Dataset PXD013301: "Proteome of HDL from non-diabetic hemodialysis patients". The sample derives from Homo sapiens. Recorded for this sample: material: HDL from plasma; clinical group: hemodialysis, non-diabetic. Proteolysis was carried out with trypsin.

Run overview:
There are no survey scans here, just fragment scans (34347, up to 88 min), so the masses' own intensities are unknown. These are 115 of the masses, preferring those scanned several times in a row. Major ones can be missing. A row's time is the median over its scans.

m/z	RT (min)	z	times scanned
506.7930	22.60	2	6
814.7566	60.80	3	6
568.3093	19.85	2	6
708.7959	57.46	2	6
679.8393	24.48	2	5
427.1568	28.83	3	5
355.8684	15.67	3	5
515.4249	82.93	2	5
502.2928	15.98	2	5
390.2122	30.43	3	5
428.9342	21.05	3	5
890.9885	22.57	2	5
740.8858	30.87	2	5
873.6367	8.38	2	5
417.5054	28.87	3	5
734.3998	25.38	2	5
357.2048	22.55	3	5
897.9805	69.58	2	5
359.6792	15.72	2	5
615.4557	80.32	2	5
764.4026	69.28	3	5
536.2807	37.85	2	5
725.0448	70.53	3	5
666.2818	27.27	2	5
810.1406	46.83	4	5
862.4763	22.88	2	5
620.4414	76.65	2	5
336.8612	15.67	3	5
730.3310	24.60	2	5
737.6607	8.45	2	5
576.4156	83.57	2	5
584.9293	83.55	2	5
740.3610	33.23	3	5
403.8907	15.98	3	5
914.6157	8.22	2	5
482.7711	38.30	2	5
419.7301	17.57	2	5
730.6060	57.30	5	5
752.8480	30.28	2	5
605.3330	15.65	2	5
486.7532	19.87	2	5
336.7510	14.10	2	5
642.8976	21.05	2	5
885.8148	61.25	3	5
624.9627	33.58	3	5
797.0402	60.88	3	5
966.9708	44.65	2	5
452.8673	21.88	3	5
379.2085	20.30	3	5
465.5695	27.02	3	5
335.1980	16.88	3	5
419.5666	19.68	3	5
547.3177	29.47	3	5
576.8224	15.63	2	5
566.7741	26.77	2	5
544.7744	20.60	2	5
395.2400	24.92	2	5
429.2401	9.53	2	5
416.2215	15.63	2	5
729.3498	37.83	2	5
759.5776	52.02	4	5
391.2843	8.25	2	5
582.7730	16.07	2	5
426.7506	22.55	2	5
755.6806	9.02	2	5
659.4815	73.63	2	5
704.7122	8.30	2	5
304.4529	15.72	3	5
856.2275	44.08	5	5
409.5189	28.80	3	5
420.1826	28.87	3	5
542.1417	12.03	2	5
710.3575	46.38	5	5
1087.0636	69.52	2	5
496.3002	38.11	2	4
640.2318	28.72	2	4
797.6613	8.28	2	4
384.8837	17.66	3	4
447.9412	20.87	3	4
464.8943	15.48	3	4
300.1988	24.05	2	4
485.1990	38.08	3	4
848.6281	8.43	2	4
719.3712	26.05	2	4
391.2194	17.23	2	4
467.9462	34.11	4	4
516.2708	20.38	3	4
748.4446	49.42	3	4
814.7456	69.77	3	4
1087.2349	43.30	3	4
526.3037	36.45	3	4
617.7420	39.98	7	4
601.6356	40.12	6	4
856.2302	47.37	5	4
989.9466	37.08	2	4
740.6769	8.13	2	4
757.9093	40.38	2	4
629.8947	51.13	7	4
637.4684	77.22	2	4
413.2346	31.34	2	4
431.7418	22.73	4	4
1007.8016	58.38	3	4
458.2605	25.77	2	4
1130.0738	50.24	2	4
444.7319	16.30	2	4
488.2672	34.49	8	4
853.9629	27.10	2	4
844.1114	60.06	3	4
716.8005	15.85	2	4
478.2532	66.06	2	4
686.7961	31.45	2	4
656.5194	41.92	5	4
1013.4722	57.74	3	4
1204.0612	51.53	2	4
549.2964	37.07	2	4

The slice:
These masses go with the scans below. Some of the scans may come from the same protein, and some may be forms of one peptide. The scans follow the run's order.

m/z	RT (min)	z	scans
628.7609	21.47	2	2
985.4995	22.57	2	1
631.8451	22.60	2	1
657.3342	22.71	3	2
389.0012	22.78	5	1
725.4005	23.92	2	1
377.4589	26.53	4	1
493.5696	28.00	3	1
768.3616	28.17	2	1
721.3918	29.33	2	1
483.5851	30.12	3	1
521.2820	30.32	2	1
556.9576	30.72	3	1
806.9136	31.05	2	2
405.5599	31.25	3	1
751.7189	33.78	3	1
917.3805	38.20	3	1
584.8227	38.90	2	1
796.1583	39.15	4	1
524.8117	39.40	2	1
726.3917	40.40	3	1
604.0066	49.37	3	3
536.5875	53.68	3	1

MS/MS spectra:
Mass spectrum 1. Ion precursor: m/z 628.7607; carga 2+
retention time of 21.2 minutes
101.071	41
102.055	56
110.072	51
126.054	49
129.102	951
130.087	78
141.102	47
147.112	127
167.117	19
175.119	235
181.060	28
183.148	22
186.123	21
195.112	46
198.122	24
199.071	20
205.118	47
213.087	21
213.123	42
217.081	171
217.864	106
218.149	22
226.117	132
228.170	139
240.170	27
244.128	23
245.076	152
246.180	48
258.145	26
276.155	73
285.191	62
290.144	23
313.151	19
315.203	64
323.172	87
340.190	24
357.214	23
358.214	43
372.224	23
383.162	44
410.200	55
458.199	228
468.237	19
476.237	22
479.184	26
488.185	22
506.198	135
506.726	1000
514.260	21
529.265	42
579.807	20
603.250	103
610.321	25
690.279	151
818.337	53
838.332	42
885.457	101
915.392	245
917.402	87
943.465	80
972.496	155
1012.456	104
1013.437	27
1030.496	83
Fragment ions: no assignments
Possible sequences: none found

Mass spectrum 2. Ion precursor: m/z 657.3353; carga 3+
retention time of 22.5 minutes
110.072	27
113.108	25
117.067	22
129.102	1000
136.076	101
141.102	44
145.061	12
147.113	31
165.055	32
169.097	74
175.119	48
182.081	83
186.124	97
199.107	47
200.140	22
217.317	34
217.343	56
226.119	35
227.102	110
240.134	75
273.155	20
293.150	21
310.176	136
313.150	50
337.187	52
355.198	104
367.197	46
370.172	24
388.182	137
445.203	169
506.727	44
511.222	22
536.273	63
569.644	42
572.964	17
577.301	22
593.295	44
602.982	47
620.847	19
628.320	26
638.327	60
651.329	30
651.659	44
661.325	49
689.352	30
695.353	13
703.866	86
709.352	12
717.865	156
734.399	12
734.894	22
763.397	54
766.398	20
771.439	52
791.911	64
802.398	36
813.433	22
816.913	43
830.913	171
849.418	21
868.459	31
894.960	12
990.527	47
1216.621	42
Fragment ions: 182.081 = y(1) +Y, 310.176 = y(2) +K, 536.273 = y(4) +PE, 791.911 = y(13) 2+, 849.418 = y(14) 2+ +D, 628.320 = y(16) 3+ +GK, 145.061 = b(2) +SG, 273.155 = b(3) +K, 388.182 = b(4) +D, 661.325 = b(12) 2+, 717.865 = b(13) 2+ +L, 766.398 = b(14) 2+ +P, 830.913 = b(15) 2+ +E, 894.960 = b(16) 2+ +K, 293.150 = y(2)-NH3, 689.352 = y(6)-NH3, 370.172 = b(4)-H2O, 709.352 = b(13)-NH3 2+, 117.067 = a(2), 651.329 = precursor-H2O 3+, 651.659 = precursor-NH3 3+, 226.119 = int PAG, 337.187 = int PEK-H2O, 355.198 = int PEK, 110.072 = Imm-H, 136.076 = Imm-Y
Possible sequences: {"SGKDPNH(+57.02)FRPAGLPEKY": 0.60}
Protein: Serum amyloid A-1 protein (SAA1, P0DJI8), if the peptide is right

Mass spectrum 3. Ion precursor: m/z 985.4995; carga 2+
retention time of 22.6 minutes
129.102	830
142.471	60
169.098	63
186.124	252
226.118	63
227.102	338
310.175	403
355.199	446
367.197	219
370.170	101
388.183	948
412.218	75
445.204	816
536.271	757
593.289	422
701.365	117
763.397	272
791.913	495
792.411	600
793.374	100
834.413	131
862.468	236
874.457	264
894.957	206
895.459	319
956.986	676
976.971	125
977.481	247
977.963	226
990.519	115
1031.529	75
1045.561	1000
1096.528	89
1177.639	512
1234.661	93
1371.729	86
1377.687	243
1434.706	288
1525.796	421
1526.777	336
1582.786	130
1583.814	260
Fragment ions: 310.175 = y(2) +KY, 536.271 = y(4) +PE, 874.457 = y(8), 1177.639 = y(10) +FR, 1371.729 = y(11) +H(+57.02), 1582.786 = y(13) +PN, 791.913 = y(13) 2+, 388.183 = b(4), 793.374 = b(7) +PNH(+57.02), 1096.528 = b(9) +FR, 1434.706 = b(13), 894.957 = b(16) 2+ +PEK, 370.170 = b(4)-H2O, 976.971 = precursor-NH3 2+, 226.118 = int PAG, 355.199 = int PEK, 792.411 = y(13) 2+ iso1, 895.459 = b(16) 2+ iso1, 977.481 = precursor-NH3 2+ iso1
Possible sequences: {"SGKDPNH(+57.02)FRPAGLPEKY": 0.25, "SGK(+57.02)DPNHFRPAGLPEKY": 0.05}
Protein: Serum amyloid A-1 protein (SAA1, P0DJI8), if the peptide is right

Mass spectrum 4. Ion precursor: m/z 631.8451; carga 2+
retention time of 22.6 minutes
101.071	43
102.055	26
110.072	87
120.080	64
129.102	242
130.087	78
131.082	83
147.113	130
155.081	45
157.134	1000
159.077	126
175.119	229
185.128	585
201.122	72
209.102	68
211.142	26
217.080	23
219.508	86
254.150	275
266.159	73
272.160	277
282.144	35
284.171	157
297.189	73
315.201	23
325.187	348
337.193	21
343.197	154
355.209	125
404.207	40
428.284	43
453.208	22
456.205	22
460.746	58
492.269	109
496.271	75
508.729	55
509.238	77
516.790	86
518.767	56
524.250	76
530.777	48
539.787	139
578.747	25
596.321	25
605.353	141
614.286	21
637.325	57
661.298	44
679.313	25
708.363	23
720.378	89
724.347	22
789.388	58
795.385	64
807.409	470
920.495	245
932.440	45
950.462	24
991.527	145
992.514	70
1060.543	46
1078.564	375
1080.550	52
Fragment ions: 147.113 = y(1) +K, 284.171 = y(2) +H, 355.209 = y(3) +A, 492.269 = y(4) +H, 605.353 = y(5) +L, 720.378 = y(6) +D, 807.409 = y(7) +S, 404.207 = y(7) 2+, 920.495 = y(8) +L, 460.746 = y(8) 2+, 991.527 = y(9) +A, 496.271 = y(9) 2+, 1078.564 = y(10) +S, 539.787 = y(10) 2+, 596.321 = y(11) 2+ +L, 185.128 = b(2) +AL, 272.160 = b(3) +S, 343.197 = b(4) +A, 129.102 = y(1)-H2O, 130.087 = y(1)-NH3, 266.159 = y(2)-H2O, 789.388 = y(7)-H2O, 1060.543 = y(10)-H2O, 530.777 = y(10)-H2O 2+, 254.150 = b(3)-H2O, 325.187 = b(4)-H2O, 157.134 = a(2), 315.201 = a(4), 131.082 = int SA-CO, 159.077 = int SA, 201.122 = int LS, 209.102 = int HA, 453.208 = int SDLH, 110.072 = Imm-H
Possible sequences: {"ALSALSDLHAHK": 0.99}
Protein: Hemoglobin subunit alpha (HBA1, P69905) (or a close relative)

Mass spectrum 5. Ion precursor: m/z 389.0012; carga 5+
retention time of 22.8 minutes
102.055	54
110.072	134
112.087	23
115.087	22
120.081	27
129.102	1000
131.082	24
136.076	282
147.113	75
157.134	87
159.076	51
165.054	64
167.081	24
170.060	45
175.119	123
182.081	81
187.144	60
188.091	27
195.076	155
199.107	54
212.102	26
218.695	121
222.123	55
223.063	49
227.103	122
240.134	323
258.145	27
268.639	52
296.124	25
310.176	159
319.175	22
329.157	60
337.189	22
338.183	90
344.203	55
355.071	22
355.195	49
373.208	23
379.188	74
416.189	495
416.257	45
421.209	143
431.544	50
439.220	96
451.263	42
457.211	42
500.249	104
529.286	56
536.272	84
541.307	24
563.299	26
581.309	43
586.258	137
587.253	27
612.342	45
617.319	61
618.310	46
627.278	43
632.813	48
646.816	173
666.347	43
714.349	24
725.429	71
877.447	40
Fragment ions: 182.081 = y(1) +Y, 310.176 = y(2) +K, 439.220 = y(3) +E, 536.272 = y(4) +P, 268.639 = y(4) 2+, 416.189 = b(4), 627.278 = b(6) +PN, 618.310 = b(11) 2+, 646.816 = b(12) 2+ +G, 431.544 = b(12) 3+, 421.209 = y(3)-H2O, 329.157 = int GRD, 337.189 = int PEK-H2O, 355.195 = int PEK, 102.055 = Imm-E, 110.072 = Imm-H, 112.087 = Imm-R-NH3, 120.081 = Imm-F, 136.076 = Imm-Y
Possible sequences: {"SGRDPNHFRPAGLPEKY": 0.99}
Protein: Serum amyloid A-2 protein (SAA2, P0DJI9)

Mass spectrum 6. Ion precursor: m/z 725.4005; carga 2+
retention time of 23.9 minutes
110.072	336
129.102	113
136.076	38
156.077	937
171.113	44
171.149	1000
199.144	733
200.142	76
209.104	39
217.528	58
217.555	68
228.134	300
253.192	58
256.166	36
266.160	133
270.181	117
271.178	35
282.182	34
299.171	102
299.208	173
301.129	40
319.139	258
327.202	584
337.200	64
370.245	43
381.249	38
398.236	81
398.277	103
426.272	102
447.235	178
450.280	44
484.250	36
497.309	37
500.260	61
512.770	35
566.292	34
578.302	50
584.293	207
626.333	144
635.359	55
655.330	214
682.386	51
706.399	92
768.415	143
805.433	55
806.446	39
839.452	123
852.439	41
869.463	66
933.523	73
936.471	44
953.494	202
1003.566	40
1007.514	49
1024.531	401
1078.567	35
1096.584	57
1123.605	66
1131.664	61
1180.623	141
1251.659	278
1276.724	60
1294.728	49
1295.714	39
Fragment ions: 156.077 = y(1) +H, 319.139 = y(2) +Y, 447.235 = y(3) +K, 584.293 = y(4) +H, 655.330 = y(5) +A, 768.415 = y(6) +L, 839.452 = y(7) +A, 953.494 = y(8) +N, 1024.531 = y(9) +A, 512.770 = y(9) 2+, 1123.605 = y(10) +V, 1180.623 = y(11) +G, 1251.659 = y(12) +A, 626.333 = y(12) 2+, 199.144 = b(2) +VV, 270.181 = b(3) +A, 327.202 = b(4) +G, 426.272 = b(5) +V, 497.309 = b(6) +A, 682.386 = b(8) +NA, 1003.566 = b(11) +LAH, 1131.664 = b(12) +K, 1294.728 = b(13) +Y, 301.129 = y(2)-H2O, 936.471 = y(8)-NH3, 1007.514 = y(9)-NH3, 1276.724 = b(13)-H2O, 171.149 = a(2), 299.208 = a(4), 398.277 = a(5), 171.113 = int VA, 209.104 = int AH, 228.134 = int VAG, 256.166 = int ALA, 266.160 = int HK, 299.171 = int NAL, 337.200 = int AHK, 450.280 = int LAHK, 500.260 = int AHKY, 110.072 = Imm-H, 136.076 = Imm-Y
Possible sequences: {"VVAGVANALAHKYH": 0.99}
Protein: Hemoglobin subunit beta (HBB, P68871) (or a close relative)

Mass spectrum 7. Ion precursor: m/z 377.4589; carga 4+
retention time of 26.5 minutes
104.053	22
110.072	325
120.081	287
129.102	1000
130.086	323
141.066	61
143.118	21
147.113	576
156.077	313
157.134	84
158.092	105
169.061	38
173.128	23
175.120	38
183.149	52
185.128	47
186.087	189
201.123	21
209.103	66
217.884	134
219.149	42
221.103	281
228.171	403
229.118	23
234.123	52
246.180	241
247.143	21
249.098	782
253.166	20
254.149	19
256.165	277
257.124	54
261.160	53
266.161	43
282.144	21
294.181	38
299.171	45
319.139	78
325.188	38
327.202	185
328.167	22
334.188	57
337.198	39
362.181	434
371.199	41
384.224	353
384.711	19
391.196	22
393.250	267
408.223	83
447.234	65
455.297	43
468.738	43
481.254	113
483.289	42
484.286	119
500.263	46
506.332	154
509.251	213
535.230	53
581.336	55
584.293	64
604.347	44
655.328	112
Relative to scan 6, this peptide measures about 57.02 Da heavier. The peaks in common include scan 6's y(1), y(2), y(3), y(4) and y(5). Moved by the same mass: that scan's b(2) to 256.165, b(3) to 327.202, b(4) to 384.224, b(5) to 483.289.
Fragment ions: 156.077 = y(1) +H, 319.139 = y(2) +Y, 447.234 = y(3) +K, 584.293 = y(4) +H, 655.328 = y(5) +A, 328.167 = y(5) 2+, 384.711 = y(6) 2+ +L, 256.165 = b(2) +(+57.02)-VV, 327.202 = b(3) +A, 384.224 = b(4) +G, 483.289 = b(5) +V, 468.738 = y(8)-NH3 2+, 129.102 = a(1), 228.171 = a(2), 455.297 = a(5), 257.124 = int ANA, 299.171 = int NAL, 337.198 = int AHK, 500.263 = int AHKY, 110.072 = Imm-H
Possible sequences: {"(+57.02)-VVAGVANALAHKYH": 0.75}
Protein: Hemoglobin subunit beta (HBB, P68871) (or a close relative), if the peptide is right

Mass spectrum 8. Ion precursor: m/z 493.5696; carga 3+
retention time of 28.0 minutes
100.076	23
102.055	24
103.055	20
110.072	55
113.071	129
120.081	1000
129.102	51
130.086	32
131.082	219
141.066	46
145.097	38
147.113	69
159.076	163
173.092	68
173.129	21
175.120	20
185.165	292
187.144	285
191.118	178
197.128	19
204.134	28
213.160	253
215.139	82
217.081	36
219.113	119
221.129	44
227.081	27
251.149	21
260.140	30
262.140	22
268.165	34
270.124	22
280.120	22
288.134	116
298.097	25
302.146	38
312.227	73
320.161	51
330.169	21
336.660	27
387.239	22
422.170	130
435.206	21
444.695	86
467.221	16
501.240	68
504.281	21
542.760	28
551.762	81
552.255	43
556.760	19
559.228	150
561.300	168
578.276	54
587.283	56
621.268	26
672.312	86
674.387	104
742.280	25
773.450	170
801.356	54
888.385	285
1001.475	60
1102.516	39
Fragment ions: 147.113 = y(1) +K, 262.140 = y(2) +D, 422.170 = y(3) +C(+57.02), 559.228 = y(4) +H, 280.120 = y(4) 2+, 672.312 = y(5) +L, 336.660 = y(5) 2+, 801.356 = y(6) +E, 888.385 = y(7) +S, 444.695 = y(7) 2+, 1001.475 = y(8) +L, 501.240 = y(8) 2+, 1102.516 = y(9) +T, 551.762 = y(9) 2+, 587.283 = y(10) 2+ +A, 159.076 = b(2) +GT, 129.102 = y(1)-H2O, 130.086 = y(1)-NH3, 542.760 = y(9)-H2O 2+, 578.276 = y(10)-H2O 2+, 141.066 = b(2)-H2O, 288.134 = b(3)-H2O, 131.082 = a(2), 145.097 = int AT-CO, 173.092 = int AT, 187.144 = int TL-CO, 191.118 = int FA-CO, 197.128 = int TL-H2O, 215.139 = int TL, 217.081 = int SE, 219.113 = int FA, 251.149 = int LH, 298.097 = int HC(+57.02), 320.161 = int TFA, 467.221 = int SELH, 102.055 = Imm-E, 110.072 = Imm-H, 120.081 = Imm-F
Possible sequences: {"GTFATLSELHC(+57.02)DK": 0.99}
Protein: Hemoglobin subunit beta (HBB, P68871) (or a close relative)

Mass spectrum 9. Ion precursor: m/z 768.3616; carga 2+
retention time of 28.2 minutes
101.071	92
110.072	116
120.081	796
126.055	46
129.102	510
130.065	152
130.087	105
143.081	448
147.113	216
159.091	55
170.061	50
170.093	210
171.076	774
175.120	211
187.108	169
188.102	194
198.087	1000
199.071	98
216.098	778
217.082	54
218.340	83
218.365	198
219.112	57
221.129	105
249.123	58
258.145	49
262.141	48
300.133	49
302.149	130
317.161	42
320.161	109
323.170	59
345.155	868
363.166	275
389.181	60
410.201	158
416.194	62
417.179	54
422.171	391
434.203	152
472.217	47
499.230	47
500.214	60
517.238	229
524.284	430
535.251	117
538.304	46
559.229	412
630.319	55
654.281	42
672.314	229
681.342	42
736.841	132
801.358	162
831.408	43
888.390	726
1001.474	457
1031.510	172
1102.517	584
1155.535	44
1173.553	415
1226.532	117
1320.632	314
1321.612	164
Relative to scan 8, the neutral mass is about 57.02 Da heavier. The peaks in common include that scan's y(2), y(3), y(4), y(5), y(6), y(7), y(8) and y(9). Shifted by that mass: scan 8's b(2) to 216.098.
Fragment ions: 147.113 = y(1) +K, 262.141 = y(2) +D, 422.171 = y(3) +C(+57.02), 559.229 = y(4) +H, 672.314 = y(5) +L, 801.358 = y(6) +E, 888.390 = y(7) +S, 1001.474 = y(8) +L, 1102.517 = y(9) +T, 1173.553 = y(10) +A, 1320.632 = y(11) +F, 216.098 = b(2) +(+57.02)-GT, 363.166 = b(3) +F, 434.203 = b(4) +A, 535.251 = b(5) +T, 129.102 = y(1)-H2O, 130.087 = y(1)-NH3, 198.087 = b(2)-H2O, 345.155 = b(3)-H2O, 416.194 = b(4)-H2O, 517.238 = b(5)-H2O, 630.319 = b(6)-H2O, 188.102 = a(2), 199.071 = int SE-H2O, 217.082 = int SE, 219.112 = int FA, 221.129 = int TF-CO, 249.123 = int TF, 302.149 = int TFA-H2O, 320.161 = int TFA, 110.072 = Imm-H, 120.081 = Imm-F
Possible sequences: {"(+57.02)-GTFATLSELHC(+57.02)DK": 0.65}
Protein: Hemoglobin subunit beta (HBB, P68871) (or a close relative), if the peptide is right

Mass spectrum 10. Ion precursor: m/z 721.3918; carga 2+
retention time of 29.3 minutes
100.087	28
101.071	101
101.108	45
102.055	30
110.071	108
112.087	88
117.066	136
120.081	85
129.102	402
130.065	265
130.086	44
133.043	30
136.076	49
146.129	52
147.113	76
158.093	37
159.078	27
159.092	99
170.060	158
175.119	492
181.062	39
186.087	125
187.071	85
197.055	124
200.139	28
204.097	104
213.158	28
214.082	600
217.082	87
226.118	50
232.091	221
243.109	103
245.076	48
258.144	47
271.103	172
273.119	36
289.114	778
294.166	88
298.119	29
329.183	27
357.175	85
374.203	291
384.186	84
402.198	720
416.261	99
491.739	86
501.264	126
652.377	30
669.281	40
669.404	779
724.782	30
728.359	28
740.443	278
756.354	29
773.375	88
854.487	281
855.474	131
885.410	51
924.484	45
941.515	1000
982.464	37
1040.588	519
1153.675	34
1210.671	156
Fragment ions: 175.119 = y(1) +R, 416.261 = y(3) +QI, 669.404 = y(6) +PGV, 740.443 = y(7) +A, 854.487 = y(8) +N, 941.515 = y(9) +S, 1040.588 = y(10) +V, 1153.675 = y(11) +L, 1210.671 = y(12) +G, 232.091 = b(2) +(+57.02)-SS, 289.114 = b(3) +G, 402.198 = b(4) +L, 501.264 = b(5) +V, 773.375 = b(8) +SNA, 158.093 = y(1)-NH3, 652.377 = y(6)-NH3, 924.484 = y(9)-NH3, 214.082 = b(2)-H2O, 271.103 = b(3)-H2O, 384.186 = b(4)-H2O, 756.354 = b(8)-NH3, 117.066 = a(1), 204.097 = a(2), 374.203 = a(4), 186.087 = int NA, 213.158 = int LV, 226.118 = int APG, 258.144 = int SGL, 273.119 = int SNA, 101.071 = Imm-Q, 112.087 = Imm-R-NH3
Possible sequences: {"(+57.02)-SSGLVSNAPGVQIR": 0.65}
Protein: Phosphatidylcholine-sterol acyltransferase (LCAT, P04180), if the peptide is right

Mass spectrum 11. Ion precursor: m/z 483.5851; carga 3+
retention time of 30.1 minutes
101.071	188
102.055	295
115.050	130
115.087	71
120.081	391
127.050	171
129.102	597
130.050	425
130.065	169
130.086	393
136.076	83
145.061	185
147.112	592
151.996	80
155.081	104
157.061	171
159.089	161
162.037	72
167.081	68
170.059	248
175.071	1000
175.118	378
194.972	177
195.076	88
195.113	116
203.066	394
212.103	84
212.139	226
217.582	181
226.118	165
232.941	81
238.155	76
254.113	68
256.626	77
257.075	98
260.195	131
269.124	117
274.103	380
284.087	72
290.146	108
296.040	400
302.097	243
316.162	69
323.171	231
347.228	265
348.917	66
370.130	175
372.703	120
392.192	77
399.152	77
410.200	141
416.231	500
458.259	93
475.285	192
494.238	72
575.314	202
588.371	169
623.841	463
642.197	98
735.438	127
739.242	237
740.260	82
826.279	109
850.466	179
Fragment ions: 147.112 = y(1) +K, 260.195 = y(2) +L, 347.228 = y(3) +S, 475.285 = y(4) +Q, 588.371 = y(5) +L, 735.438 = y(6) +F, 850.466 = y(7) +D, 575.314 = y(10) 2+ +GNK, 623.841 = y(11) 2+ +P, 416.231 = y(11) 3+, 203.066 = b(2) +DS, 129.102 = y(1)-H2O, 130.086 = y(1)-NH3, 458.259 = y(4)-NH3, 175.071 = a(2), 269.124 = int PGN, 101.071 = Imm-Q, 120.081 = Imm-F
Possible sequences: {"DSPGNKDFLQSLK": 0.99}
Protein: Alpha-2-antiplasmin (SERPINF2, P08697)

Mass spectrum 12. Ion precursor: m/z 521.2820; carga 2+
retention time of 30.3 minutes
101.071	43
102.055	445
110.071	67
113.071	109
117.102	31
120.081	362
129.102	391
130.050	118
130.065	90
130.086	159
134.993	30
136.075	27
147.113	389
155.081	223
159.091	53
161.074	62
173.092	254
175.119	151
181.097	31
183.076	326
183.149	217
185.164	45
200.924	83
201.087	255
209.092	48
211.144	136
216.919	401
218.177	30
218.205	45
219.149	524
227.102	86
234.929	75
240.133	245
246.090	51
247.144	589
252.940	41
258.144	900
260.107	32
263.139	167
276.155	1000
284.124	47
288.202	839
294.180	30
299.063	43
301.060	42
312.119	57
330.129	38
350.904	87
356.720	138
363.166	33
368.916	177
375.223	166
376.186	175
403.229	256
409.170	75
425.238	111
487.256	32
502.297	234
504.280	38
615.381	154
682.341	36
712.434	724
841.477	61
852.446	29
Fragment ions: 175.119 = y(1) +R, 288.202 = y(2) +I, 403.229 = y(3) +D, 502.297 = y(4) +V, 615.381 = y(5) +L, 712.434 = y(6) +P, 356.720 = y(6) 2+, 841.477 = y(7) +E, 201.087 = b(2) +EA, 330.129 = b(3) +E, 183.076 = b(2)-H2O, 312.119 = b(3)-H2O, 409.170 = b(4)-H2O, 102.055 = a(1), 173.092 = a(2), 425.238 = int PLVD
Possible sequences: {"EAEPLVDIR": 0.99}
Protein: Multimerin-2 (MMRN2, Q9H8L6)

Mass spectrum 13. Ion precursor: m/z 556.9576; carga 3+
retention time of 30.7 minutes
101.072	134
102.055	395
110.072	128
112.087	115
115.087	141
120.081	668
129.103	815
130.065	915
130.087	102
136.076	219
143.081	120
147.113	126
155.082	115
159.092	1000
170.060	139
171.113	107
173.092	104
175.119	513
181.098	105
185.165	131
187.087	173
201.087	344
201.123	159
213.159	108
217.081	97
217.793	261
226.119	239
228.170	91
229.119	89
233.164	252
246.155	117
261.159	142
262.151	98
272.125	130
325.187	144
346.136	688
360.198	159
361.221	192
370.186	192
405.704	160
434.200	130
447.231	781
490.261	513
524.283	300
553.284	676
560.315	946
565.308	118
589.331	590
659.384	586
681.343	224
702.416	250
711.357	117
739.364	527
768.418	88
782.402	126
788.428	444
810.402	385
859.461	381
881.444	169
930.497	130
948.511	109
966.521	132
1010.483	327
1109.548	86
Fragment ions: 175.119 = y(1) +R, 246.155 = y(2) +A, 360.198 = y(3) +N, 447.231 = y(4) +S, 560.315 = y(5) +I, 659.384 = y(6) +V, 788.428 = y(7) +E, 859.461 = y(8) +A, 930.497 = y(9) +A, 553.284 = b(6), 739.364 = b(7) +W, 370.186 = b(7) 2+, 810.402 = b(8) +A, 405.704 = b(8) 2+, 881.444 = b(9) +A, 1010.483 = b(10) +E, 1109.548 = b(11) +V, 782.402 = a(8), 115.087 = int AA-CO, 143.081 = int AA, 155.082 = int GP, 173.092 = int AE-CO, 185.165 = int VI-CO, 201.087 = int AE, 201.123 = int IS, 213.159 = int VI, 229.119 = int EV, 272.125 = int AAE, 102.055 = Imm-E, 112.087 = Imm-R-NH3, 159.092 = Imm-W
Possible sequences: {"(+57.02)-RGPGGAWAAEVISNAR": 0.60}
Protein: Serum amyloid A-2 protein (SAA2, P0DJI9), if the peptide is right

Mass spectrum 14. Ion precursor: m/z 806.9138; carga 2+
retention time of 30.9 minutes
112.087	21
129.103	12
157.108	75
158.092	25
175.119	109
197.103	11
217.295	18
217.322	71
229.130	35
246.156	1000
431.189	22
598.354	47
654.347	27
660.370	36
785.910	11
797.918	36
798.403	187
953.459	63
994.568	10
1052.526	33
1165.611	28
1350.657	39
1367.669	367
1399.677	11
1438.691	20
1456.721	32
Fragment ions: 175.119 = y(1) +R, 246.156 = y(2) +A, 660.370 = y(6), 1456.721 = y(15), 953.459 = b(10), 1052.526 = b(11) +V, 1165.611 = b(12) +I, 1367.669 = b(14) +SN(+0.98), 157.108 = y(1)-H2O, 158.092 = y(1)-NH3, 229.130 = y(2)-NH3, 431.189 = y(4)-NH3, 197.103 = b(2)-NH3, 798.403 = precursor-NH3 2+, 112.087 = Imm-R-NH3
Possible sequences: {"RGPGGAWAAEVISN(+0.98)AR": 0.90}
Protein: Serum amyloid A-2 protein (SAA2, P0DJI9)

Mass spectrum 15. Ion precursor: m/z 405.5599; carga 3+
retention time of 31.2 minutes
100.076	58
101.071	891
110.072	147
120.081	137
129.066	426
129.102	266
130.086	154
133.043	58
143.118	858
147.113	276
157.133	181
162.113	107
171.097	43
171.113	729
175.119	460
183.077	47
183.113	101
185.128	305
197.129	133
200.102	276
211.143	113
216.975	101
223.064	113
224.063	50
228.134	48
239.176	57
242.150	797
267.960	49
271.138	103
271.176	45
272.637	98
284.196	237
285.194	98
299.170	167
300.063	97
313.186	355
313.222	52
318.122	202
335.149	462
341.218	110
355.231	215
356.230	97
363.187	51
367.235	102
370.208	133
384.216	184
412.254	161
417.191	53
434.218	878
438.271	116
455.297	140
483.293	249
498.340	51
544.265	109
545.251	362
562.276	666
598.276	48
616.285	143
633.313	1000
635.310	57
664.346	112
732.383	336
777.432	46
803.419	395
Fragment ions: 175.119 = y(1) +R, 335.149 = y(2) +C(+57.02), 434.218 = y(3) +V, 562.276 = y(4) +Q, 633.313 = y(5) +A, 732.383 = y(6) +V, 803.419 = y(7) +A, 129.066 = b(2) +GA, 242.150 = b(3) +L, 313.186 = b(4) +A, 412.254 = b(5) +V, 483.293 = b(6) +A, 318.122 = y(2)-NH3, 417.191 = y(3)-NH3, 544.265 = y(4)-H2O, 545.251 = y(4)-NH3, 616.285 = y(5)-NH3, 101.071 = a(2), 285.194 = a(4), 455.297 = a(6), 143.118 = int AV-CO, 157.133 = int AL-CO, 171.113 = int AV, 185.128 = int AL, 200.102 = int AQ, 228.134 = int QV, 284.196 = int LAV, 299.170 = int VAQ, 341.218 = int AVAV, 355.231 = int ALAV, 370.208 = int AVAQ, 133.043 = Imm-C(cam)
Possible sequences: {"GALAVAVAQVC(+57.02)R": 0.99}
Protein: Pulmonary surfactant-associated protein B (SFTPB, P07988)

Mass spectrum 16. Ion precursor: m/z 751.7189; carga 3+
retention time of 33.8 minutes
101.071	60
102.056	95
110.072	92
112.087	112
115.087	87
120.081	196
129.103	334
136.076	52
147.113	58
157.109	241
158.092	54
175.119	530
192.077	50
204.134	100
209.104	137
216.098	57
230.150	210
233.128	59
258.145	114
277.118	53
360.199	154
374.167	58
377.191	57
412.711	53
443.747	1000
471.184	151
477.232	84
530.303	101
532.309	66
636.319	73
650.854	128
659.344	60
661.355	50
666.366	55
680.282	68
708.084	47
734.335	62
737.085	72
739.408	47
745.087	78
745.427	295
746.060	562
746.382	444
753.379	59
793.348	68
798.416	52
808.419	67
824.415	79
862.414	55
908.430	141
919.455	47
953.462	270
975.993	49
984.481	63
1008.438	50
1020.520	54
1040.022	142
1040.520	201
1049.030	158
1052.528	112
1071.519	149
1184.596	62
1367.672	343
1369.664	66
Compared with scan 14, the neutral mass is about 640.32 Da heavier. Shared peaks include scan 14's b(10), b(11), b(14) and y(1).
Fragment ions: 175.119 = y(1) +R, 530.303 = y(4) +NIQ, 659.344 = y(5) +E, 443.747 = y(7) 2+ +AR, 650.854 = y(11) 2+, 1020.520 = y(19) 2+, 1049.030 = y(20) 2+ +G, 753.379 = b(8), 377.191 = b(8) 2+, 824.415 = b(9) +A, 412.711 = b(9) 2+, 953.462 = b(10) +E, 477.232 = b(10) 2+, 1052.528 = b(11) +V, 1367.672 = b(14) +ISN(+0.98), 919.455 = b(18) 2+, 975.993 = b(19) 2+ +I, 1040.022 = b(20) 2+ +Q, 157.109 = y(1)-H2O, 158.092 = y(1)-NH3, 798.416 = y(6)-NH3, 984.481 = y(8)-NH3, 1071.519 = y(9)-NH3, 1184.596 = y(10)-NH3, 1040.520 = y(20)-NH3 2+, 101.071 = Imm-Q, 102.056 = Imm-E, 112.087 = Imm-R-NH3
Possible sequences: {"RGPGGAWAAEVISN(+0.98)ARENIQR": 0.99}
Protein: Serum amyloid A-2 protein (SAA2, P0DJI9)

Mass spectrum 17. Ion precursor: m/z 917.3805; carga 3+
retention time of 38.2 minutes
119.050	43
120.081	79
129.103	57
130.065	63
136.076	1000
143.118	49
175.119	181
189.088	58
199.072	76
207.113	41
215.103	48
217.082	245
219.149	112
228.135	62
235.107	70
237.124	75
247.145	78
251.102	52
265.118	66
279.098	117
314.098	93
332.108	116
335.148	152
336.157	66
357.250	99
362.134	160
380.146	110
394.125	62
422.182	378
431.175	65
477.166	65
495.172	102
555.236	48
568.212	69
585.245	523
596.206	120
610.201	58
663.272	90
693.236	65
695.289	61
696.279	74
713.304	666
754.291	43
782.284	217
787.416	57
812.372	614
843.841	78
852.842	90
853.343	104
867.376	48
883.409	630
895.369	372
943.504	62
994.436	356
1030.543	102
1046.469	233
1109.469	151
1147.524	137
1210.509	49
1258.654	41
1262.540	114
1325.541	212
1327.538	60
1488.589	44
Fragment ions: 175.119 = y(1) +R, 335.148 = y(2) +C(+57.02), 422.182 = y(3) +S, 585.245 = y(4) +Y, 713.304 = y(5) +Q, 812.372 = y(6) +V, 883.409 = y(7) +A, 1046.469 = y(8) +Y, 1147.524 = y(9) +T, 1262.540 = y(10) +D, 596.206 = b(5), 782.284 = b(6) +W, 895.369 = b(7) +I, 994.436 = b(8) +V, 1109.469 = b(9) +D, 555.236 = b(9) 2+, 1210.509 = b(10) +T, 1325.541 = b(11) +D, 663.272 = b(11) 2+, 1488.589 = b(12) +Y, 852.842 = b(14) 2+ +DT, 695.289 = y(5)-H2O, 696.279 = y(5)-NH3, 843.841 = b(14)-H2O 2+, 568.212 = a(5), 754.291 = a(6), 867.376 = a(7), 189.088 = int DT-CO, 199.072 = int DT-H2O, 207.113 = int YA-CO, 215.103 = int VD, 217.082 = int DT, 228.135 = int VQ, 235.107 = int YA, 237.124 = int TY-CO, 251.102 = int YS, 265.118 = int TY, 279.098 = int DY, 314.098 = int DTD-H2O, 332.108 = int DTD, 336.157 = int TYA, 362.134 = int TDY-H2O, 380.146 = int TDY, 394.125 = int DYD, 431.175 = int VDTD, 495.172 = int DTDY, 136.076 = Imm-Y, 853.343 = b(14) 2+ iso1
Possible sequences: {"GNDDH(+57.02)WIVDTDYDTYAVQYSC(+57.02)R": 0.20, "GNDD(+57.02)HWIVDTDYDTYAVQYSC(+57.02)R": 0.05, "GND(+57.02)DHWIVDTDYDTYAVQYSC(+57.02)R": 0.05}
Protein: Retinol-binding protein 4 (RBP4, P02753), if the peptide is right

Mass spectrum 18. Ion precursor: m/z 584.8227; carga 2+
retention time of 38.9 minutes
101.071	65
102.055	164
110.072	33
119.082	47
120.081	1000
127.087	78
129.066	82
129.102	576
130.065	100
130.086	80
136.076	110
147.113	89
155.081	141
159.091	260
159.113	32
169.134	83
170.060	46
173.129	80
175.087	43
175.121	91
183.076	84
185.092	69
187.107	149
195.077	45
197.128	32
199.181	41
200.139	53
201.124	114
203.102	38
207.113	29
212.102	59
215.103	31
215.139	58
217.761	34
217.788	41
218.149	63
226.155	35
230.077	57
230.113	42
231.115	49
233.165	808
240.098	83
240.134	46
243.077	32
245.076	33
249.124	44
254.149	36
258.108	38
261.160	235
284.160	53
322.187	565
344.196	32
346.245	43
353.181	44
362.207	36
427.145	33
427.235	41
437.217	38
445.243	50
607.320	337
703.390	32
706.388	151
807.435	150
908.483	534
Fragment ions: 175.121 = y(1) +R, 322.187 = y(2) +F, 437.217 = y(3) +D, 607.320 = y(5) +GI, 706.388 = y(6) +V, 807.435 = y(7) +T, 908.483 = y(8) +T, 261.160 = b(2) +FI, 362.207 = b(3) +T, 344.196 = b(3)-H2O, 445.243 = b(4)-H2O, 233.165 = a(2), 173.129 = int TV-CO, 185.092 = int TT-H2O, 197.128 = int IT-H2O, 201.124 = int TV, 203.102 = int TT, 215.139 = int IT, 120.081 = Imm-F
Possible sequences: {"FITTVGIDFR": 0.99}
Protein: Ras-related protein Rab-27B (RAB27B, O00194) (or a close relative)

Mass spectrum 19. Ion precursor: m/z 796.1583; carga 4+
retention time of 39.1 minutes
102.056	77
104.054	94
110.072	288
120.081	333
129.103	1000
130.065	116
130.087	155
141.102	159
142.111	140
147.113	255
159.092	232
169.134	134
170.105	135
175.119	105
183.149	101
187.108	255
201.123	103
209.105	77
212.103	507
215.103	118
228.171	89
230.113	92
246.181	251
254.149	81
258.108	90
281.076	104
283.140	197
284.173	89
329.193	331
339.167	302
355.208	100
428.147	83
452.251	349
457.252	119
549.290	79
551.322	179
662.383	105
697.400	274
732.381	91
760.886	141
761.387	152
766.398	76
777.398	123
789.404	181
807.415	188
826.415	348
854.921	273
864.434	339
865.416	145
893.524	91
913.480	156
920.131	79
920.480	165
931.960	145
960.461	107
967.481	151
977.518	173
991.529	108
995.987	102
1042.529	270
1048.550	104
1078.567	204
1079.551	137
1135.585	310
Compared with scan 4, this peptide measures about 1918.93 Da heavier. Shared peaks include scan 4's y(1), y(2) and y(3).
Fragment ions: 147.113 = y(1) +K, 284.173 = y(2) +H, 355.208 = y(3) +A, 549.290 = y(4) +H(+57.02), 662.383 = y(5) +L, 777.398 = y(6) +D, 864.434 = y(7) +S, 977.518 = y(8) +L, 1048.550 = y(9) +A, 1135.585 = y(10) +S, 995.987 = y(18) 2+, 228.171 = b(2) +KV, 760.886 = b(15) 2+, 826.415 = b(16) 2+ +M, 931.960 = b(18) 2+ +PN, 967.481 = b(19) 2+ +A, 129.103 = y(1)-H2O, 130.087 = y(1)-NH3, 141.102 = b(3)-H2O 2+, 258.108 = int ADA, 283.140 = int PNA, 104.054 = Imm-M, 110.072 = Imm-H, 761.387 = b(15) 2+ iso1
Possible sequences: {"KVADALTNAVAHVDDMPNALSALSDLH(+57.02)AHK": 0.75}
Protein: Hemoglobin subunit alpha (HBA1, P69905) (or a close relative), if the peptide is right

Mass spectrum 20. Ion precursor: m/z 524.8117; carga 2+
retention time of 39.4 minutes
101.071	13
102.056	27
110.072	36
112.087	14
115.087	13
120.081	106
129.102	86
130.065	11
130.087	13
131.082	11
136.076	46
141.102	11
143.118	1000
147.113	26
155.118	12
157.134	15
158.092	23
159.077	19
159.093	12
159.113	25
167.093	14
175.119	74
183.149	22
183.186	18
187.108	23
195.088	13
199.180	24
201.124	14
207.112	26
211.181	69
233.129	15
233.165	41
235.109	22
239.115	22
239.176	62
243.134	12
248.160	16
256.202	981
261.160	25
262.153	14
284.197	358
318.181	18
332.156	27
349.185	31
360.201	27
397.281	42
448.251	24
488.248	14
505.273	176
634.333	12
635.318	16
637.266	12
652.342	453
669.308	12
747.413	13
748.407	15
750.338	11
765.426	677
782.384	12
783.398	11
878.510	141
Fragment ions: 175.119 = y(1) +R, 652.342 = y(5), 765.426 = y(6) +L, 878.510 = y(7) +L, 284.197 = b(2) +(+57.02)-IL, 397.281 = b(3) +L, 158.092 = y(1)-NH3, 634.333 = y(5)-H2O, 635.318 = y(5)-NH3, 747.413 = y(6)-H2O, 748.407 = y(6)-NH3, 143.118 = a(1), 256.202 = a(2), 349.185 = int KYG, 102.056 = Imm-E, 112.087 = Imm-R-NH3, 136.076 = Imm-Y
Possible sequences: {"(+57.02)-ILLKYGER": 0.80}
Protein: NACHT, LRR and PYD domains-containing protein 4 (NLRP4, Q96MN2), if the peptide is right

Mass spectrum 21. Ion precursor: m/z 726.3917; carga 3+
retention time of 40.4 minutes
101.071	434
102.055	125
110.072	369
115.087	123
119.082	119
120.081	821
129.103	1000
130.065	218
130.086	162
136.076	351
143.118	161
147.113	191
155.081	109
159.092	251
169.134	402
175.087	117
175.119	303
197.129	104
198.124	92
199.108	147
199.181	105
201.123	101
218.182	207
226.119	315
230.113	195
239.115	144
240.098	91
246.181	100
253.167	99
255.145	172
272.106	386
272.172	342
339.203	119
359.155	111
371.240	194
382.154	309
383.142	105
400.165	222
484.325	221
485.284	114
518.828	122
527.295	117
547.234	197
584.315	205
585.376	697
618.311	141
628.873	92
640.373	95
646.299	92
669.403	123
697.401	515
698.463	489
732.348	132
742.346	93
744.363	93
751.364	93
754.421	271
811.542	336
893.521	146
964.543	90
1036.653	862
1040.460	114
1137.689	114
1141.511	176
Fragment ions: 175.119 = y(1) +R, 272.172 = y(2) +P, 371.240 = y(3) +V, 484.325 = y(4) +L, 585.376 = y(5) +T, 698.463 = y(6) +L, 811.542 = y(7) +L, 1036.653 = y(9) +PQ, 518.828 = y(9) 2+, 1137.689 = y(10) +T, 272.106 = b(2) +C(+39.99)K, 400.165 = b(3) +Q, 547.234 = b(4) +F, 646.299 = b(5) +V, 1040.460 = b(8) +EQH, 1141.511 = b(9) +T, 255.145 = y(2)-NH3, 628.873 = y(11)-H2O 2+, 382.154 = b(3)-H2O, 383.142 = b(3)-NH3, 618.311 = a(5), 169.134 = int VP-CO, 197.129 = int VP, 198.124 = int PQ-CO, 199.108 = int TP, 226.119 = int PQ, 239.115 = int HT, 339.203 = int PQL, 101.071 = Imm-Q, 102.055 = Imm-E, 110.072 = Imm-H, 120.081 = Imm-F
Possible sequences: {"C(+39.99)KQFVEQHTPQLLTLVPR": 0.75}
Protein: Pulmonary surfactant-associated protein B (SFTPB, P07988), if the peptide is right

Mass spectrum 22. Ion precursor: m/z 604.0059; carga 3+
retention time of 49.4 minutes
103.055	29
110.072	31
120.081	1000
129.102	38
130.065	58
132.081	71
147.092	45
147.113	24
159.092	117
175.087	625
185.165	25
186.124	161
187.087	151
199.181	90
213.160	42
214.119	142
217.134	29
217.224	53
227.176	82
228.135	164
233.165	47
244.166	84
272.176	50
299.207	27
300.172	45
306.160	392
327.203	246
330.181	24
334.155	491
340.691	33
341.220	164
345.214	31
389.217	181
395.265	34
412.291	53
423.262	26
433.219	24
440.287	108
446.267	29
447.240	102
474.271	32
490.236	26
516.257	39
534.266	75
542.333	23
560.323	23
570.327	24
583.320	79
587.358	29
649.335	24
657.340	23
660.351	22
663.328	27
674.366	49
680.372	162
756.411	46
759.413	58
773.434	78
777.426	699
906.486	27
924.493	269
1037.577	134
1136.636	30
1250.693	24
Fragment ions: 147.113 = y(1) +K, 244.166 = y(2) +P, 345.214 = y(3) +T, 583.320 = y(5) +HT, 680.372 = y(6) +P, 340.691 = y(6) 2+, 777.426 = y(7) +P, 389.217 = y(7) 2+, 924.493 = y(8) +F, 1037.577 = y(9) +L, 1136.636 = y(10) +V, 1250.693 = y(11) +N, 334.155 = b(2) +FW, 447.240 = b(3) +L, 560.323 = b(4) +L, 674.366 = b(5) +N, 773.434 = b(6) +V, 129.102 = y(1)-H2O, 327.203 = y(3)-H2O, 759.413 = y(7)-H2O, 906.486 = y(8)-H2O, 657.340 = b(5)-NH3, 756.411 = b(6)-NH3, 306.160 = a(2), 185.165 = int VL-CO, 186.124 = int NV-CO, 199.181 = int LL-CO, 213.160 = int VL, 214.119 = int NV, 227.176 = int LL, 228.135 = int LN, 272.176 = int WL-CO, 300.172 = int WL, 341.220 = int LLN, 433.219 = int PPHT, 440.287 = int LLNV, 474.271 = int NVLF, 534.266 = int PPHTT, 110.072 = Imm-H, 120.081 = Imm-F, 159.092 = Imm-W
Possible sequences: {"FWLLNVLFPPHTTPK": 0.99}
Protein: Phosphatidylcholine-sterol acyltransferase (LCAT, P04180)

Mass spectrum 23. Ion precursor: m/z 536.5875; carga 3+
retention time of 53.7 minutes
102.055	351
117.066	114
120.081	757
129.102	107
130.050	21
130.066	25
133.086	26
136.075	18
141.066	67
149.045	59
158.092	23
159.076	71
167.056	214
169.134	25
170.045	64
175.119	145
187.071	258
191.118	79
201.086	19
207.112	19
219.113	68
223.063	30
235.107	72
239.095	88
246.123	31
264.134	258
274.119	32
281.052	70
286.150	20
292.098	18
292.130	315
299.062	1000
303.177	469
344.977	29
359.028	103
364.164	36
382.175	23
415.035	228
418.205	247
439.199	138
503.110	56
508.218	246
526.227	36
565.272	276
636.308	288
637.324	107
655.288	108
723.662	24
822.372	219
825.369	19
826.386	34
Fragment ions: 175.119 = y(1) +R, 303.177 = y(3) +GA, 418.205 = y(4) +D, 565.272 = y(5) +F, 636.308 = y(6) +A, 822.372 = y(8) +GE, 292.130 = b(2) +(+57.02)-SF, 439.199 = b(3) +F, 526.227 = b(4) +S, 158.092 = y(1)-NH3, 286.150 = y(3)-NH3, 274.119 = b(2)-H2O, 508.218 = b(4)-H2O, 655.288 = b(5)-H2O, 117.066 = a(1), 264.134 = a(2), 159.076 = int GE-CO, 187.071 = int GE, 191.118 = int AF-CO, 201.086 = int EA, 207.112 = int FS-CO, 219.113 = int AF, 235.107 = int FS, 364.164 = int FFS-H2O, 382.175 = int FFS, 102.055 = Imm-E, 120.081 = Imm-F
Possible sequences: {"(+57.02)-SFFSFLGEAFDGAR": 0.70}
Protein: Serum amyloid A-2 protein (SAA2, P0DJI9) (or a close relative), if the peptide is right

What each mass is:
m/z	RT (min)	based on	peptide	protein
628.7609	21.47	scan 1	unassigned	-
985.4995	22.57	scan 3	SGKDPNH(+57.02)FRPAGLPEKY (only a guess)	SAA1, if the peptide is right
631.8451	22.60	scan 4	ALSALSDLHAHK	HBA1 (or a close relative)
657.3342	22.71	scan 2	SGKDPNH(+57.02)FRPAGLPEKY (uncertain)	SAA1, if the peptide is right
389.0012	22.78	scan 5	SGRDPNHFRPAGLPEKY	SAA2
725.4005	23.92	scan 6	VVAGVANALAHKYH	HBB (or a close relative)
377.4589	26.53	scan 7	(+57.02)-VVAGVANALAHKYH (uncertain)	HBB (or a close relative), if the peptide is right
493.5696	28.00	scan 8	GTFATLSELHC(+57.02)DK	HBB (or a close relative)
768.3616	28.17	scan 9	(+57.02)-GTFATLSELHC(+57.02)DK (uncertain)	HBB (or a close relative), if the peptide is right
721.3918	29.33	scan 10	(+57.02)-SSGLVSNAPGVQIR (uncertain)	LCAT, if the peptide is right
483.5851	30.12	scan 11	DSPGNKDFLQSLK	SERPINF2
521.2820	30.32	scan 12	EAEPLVDIR	MMRN2
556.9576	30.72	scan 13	(+57.02)-RGPGGAWAAEVISNAR (uncertain)	SAA2, if the peptide is right
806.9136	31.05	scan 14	RGPGGAWAAEVISN(+0.98)AR	SAA2
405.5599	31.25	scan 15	GALAVAVAQVC(+57.02)R	SFTPB
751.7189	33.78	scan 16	RGPGGAWAAEVISN(+0.98)ARENIQR	SAA2
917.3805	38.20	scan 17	GNDDH(+57.02)WIVDTDYDTYAVQYSC(+57.02)R (only a guess)	RBP4, if the peptide is right
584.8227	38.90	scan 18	FITTVGIDFR	RAB27B (or a close relative)
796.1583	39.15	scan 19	KVADALTNAVAHVDDMPNALSALSDLH(+57.02)AHK (uncertain)	HBA1 (or a close relative), if the peptide is right
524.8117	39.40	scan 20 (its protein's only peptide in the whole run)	(+57.02)-ILLKYGER (uncertain)	NLRP4, if the peptide is right (rests on one peptide)
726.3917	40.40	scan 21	C(+39.99)KQFVEQHTPQLLTLVPR (uncertain)	SFTPB, if the peptide is right
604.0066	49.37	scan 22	FWLLNVLFPPHTTPK	LCAT
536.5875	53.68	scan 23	(+57.02)-SFFSFLGEAFDGAR (uncertain)	SAA2 (or a close relative), if the peptide is right

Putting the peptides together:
- Scans 5, 14 and 16: 3 peptides of Serum amyloid A-2 protein (SAA2, P0DJI9). These scans cover residues 65-85 and 106-122 of its 122 residues. Scans 13 and 23 may belong here too.
- Scans 6 and 8: 2 peptides of Hemoglobin subunit beta (HBB, P68871). These scans cover residues 84-96 and 134-147 of its 147 residues. 1 of the peptides could also come from a close relative. Scans 7 and 9 may belong here too.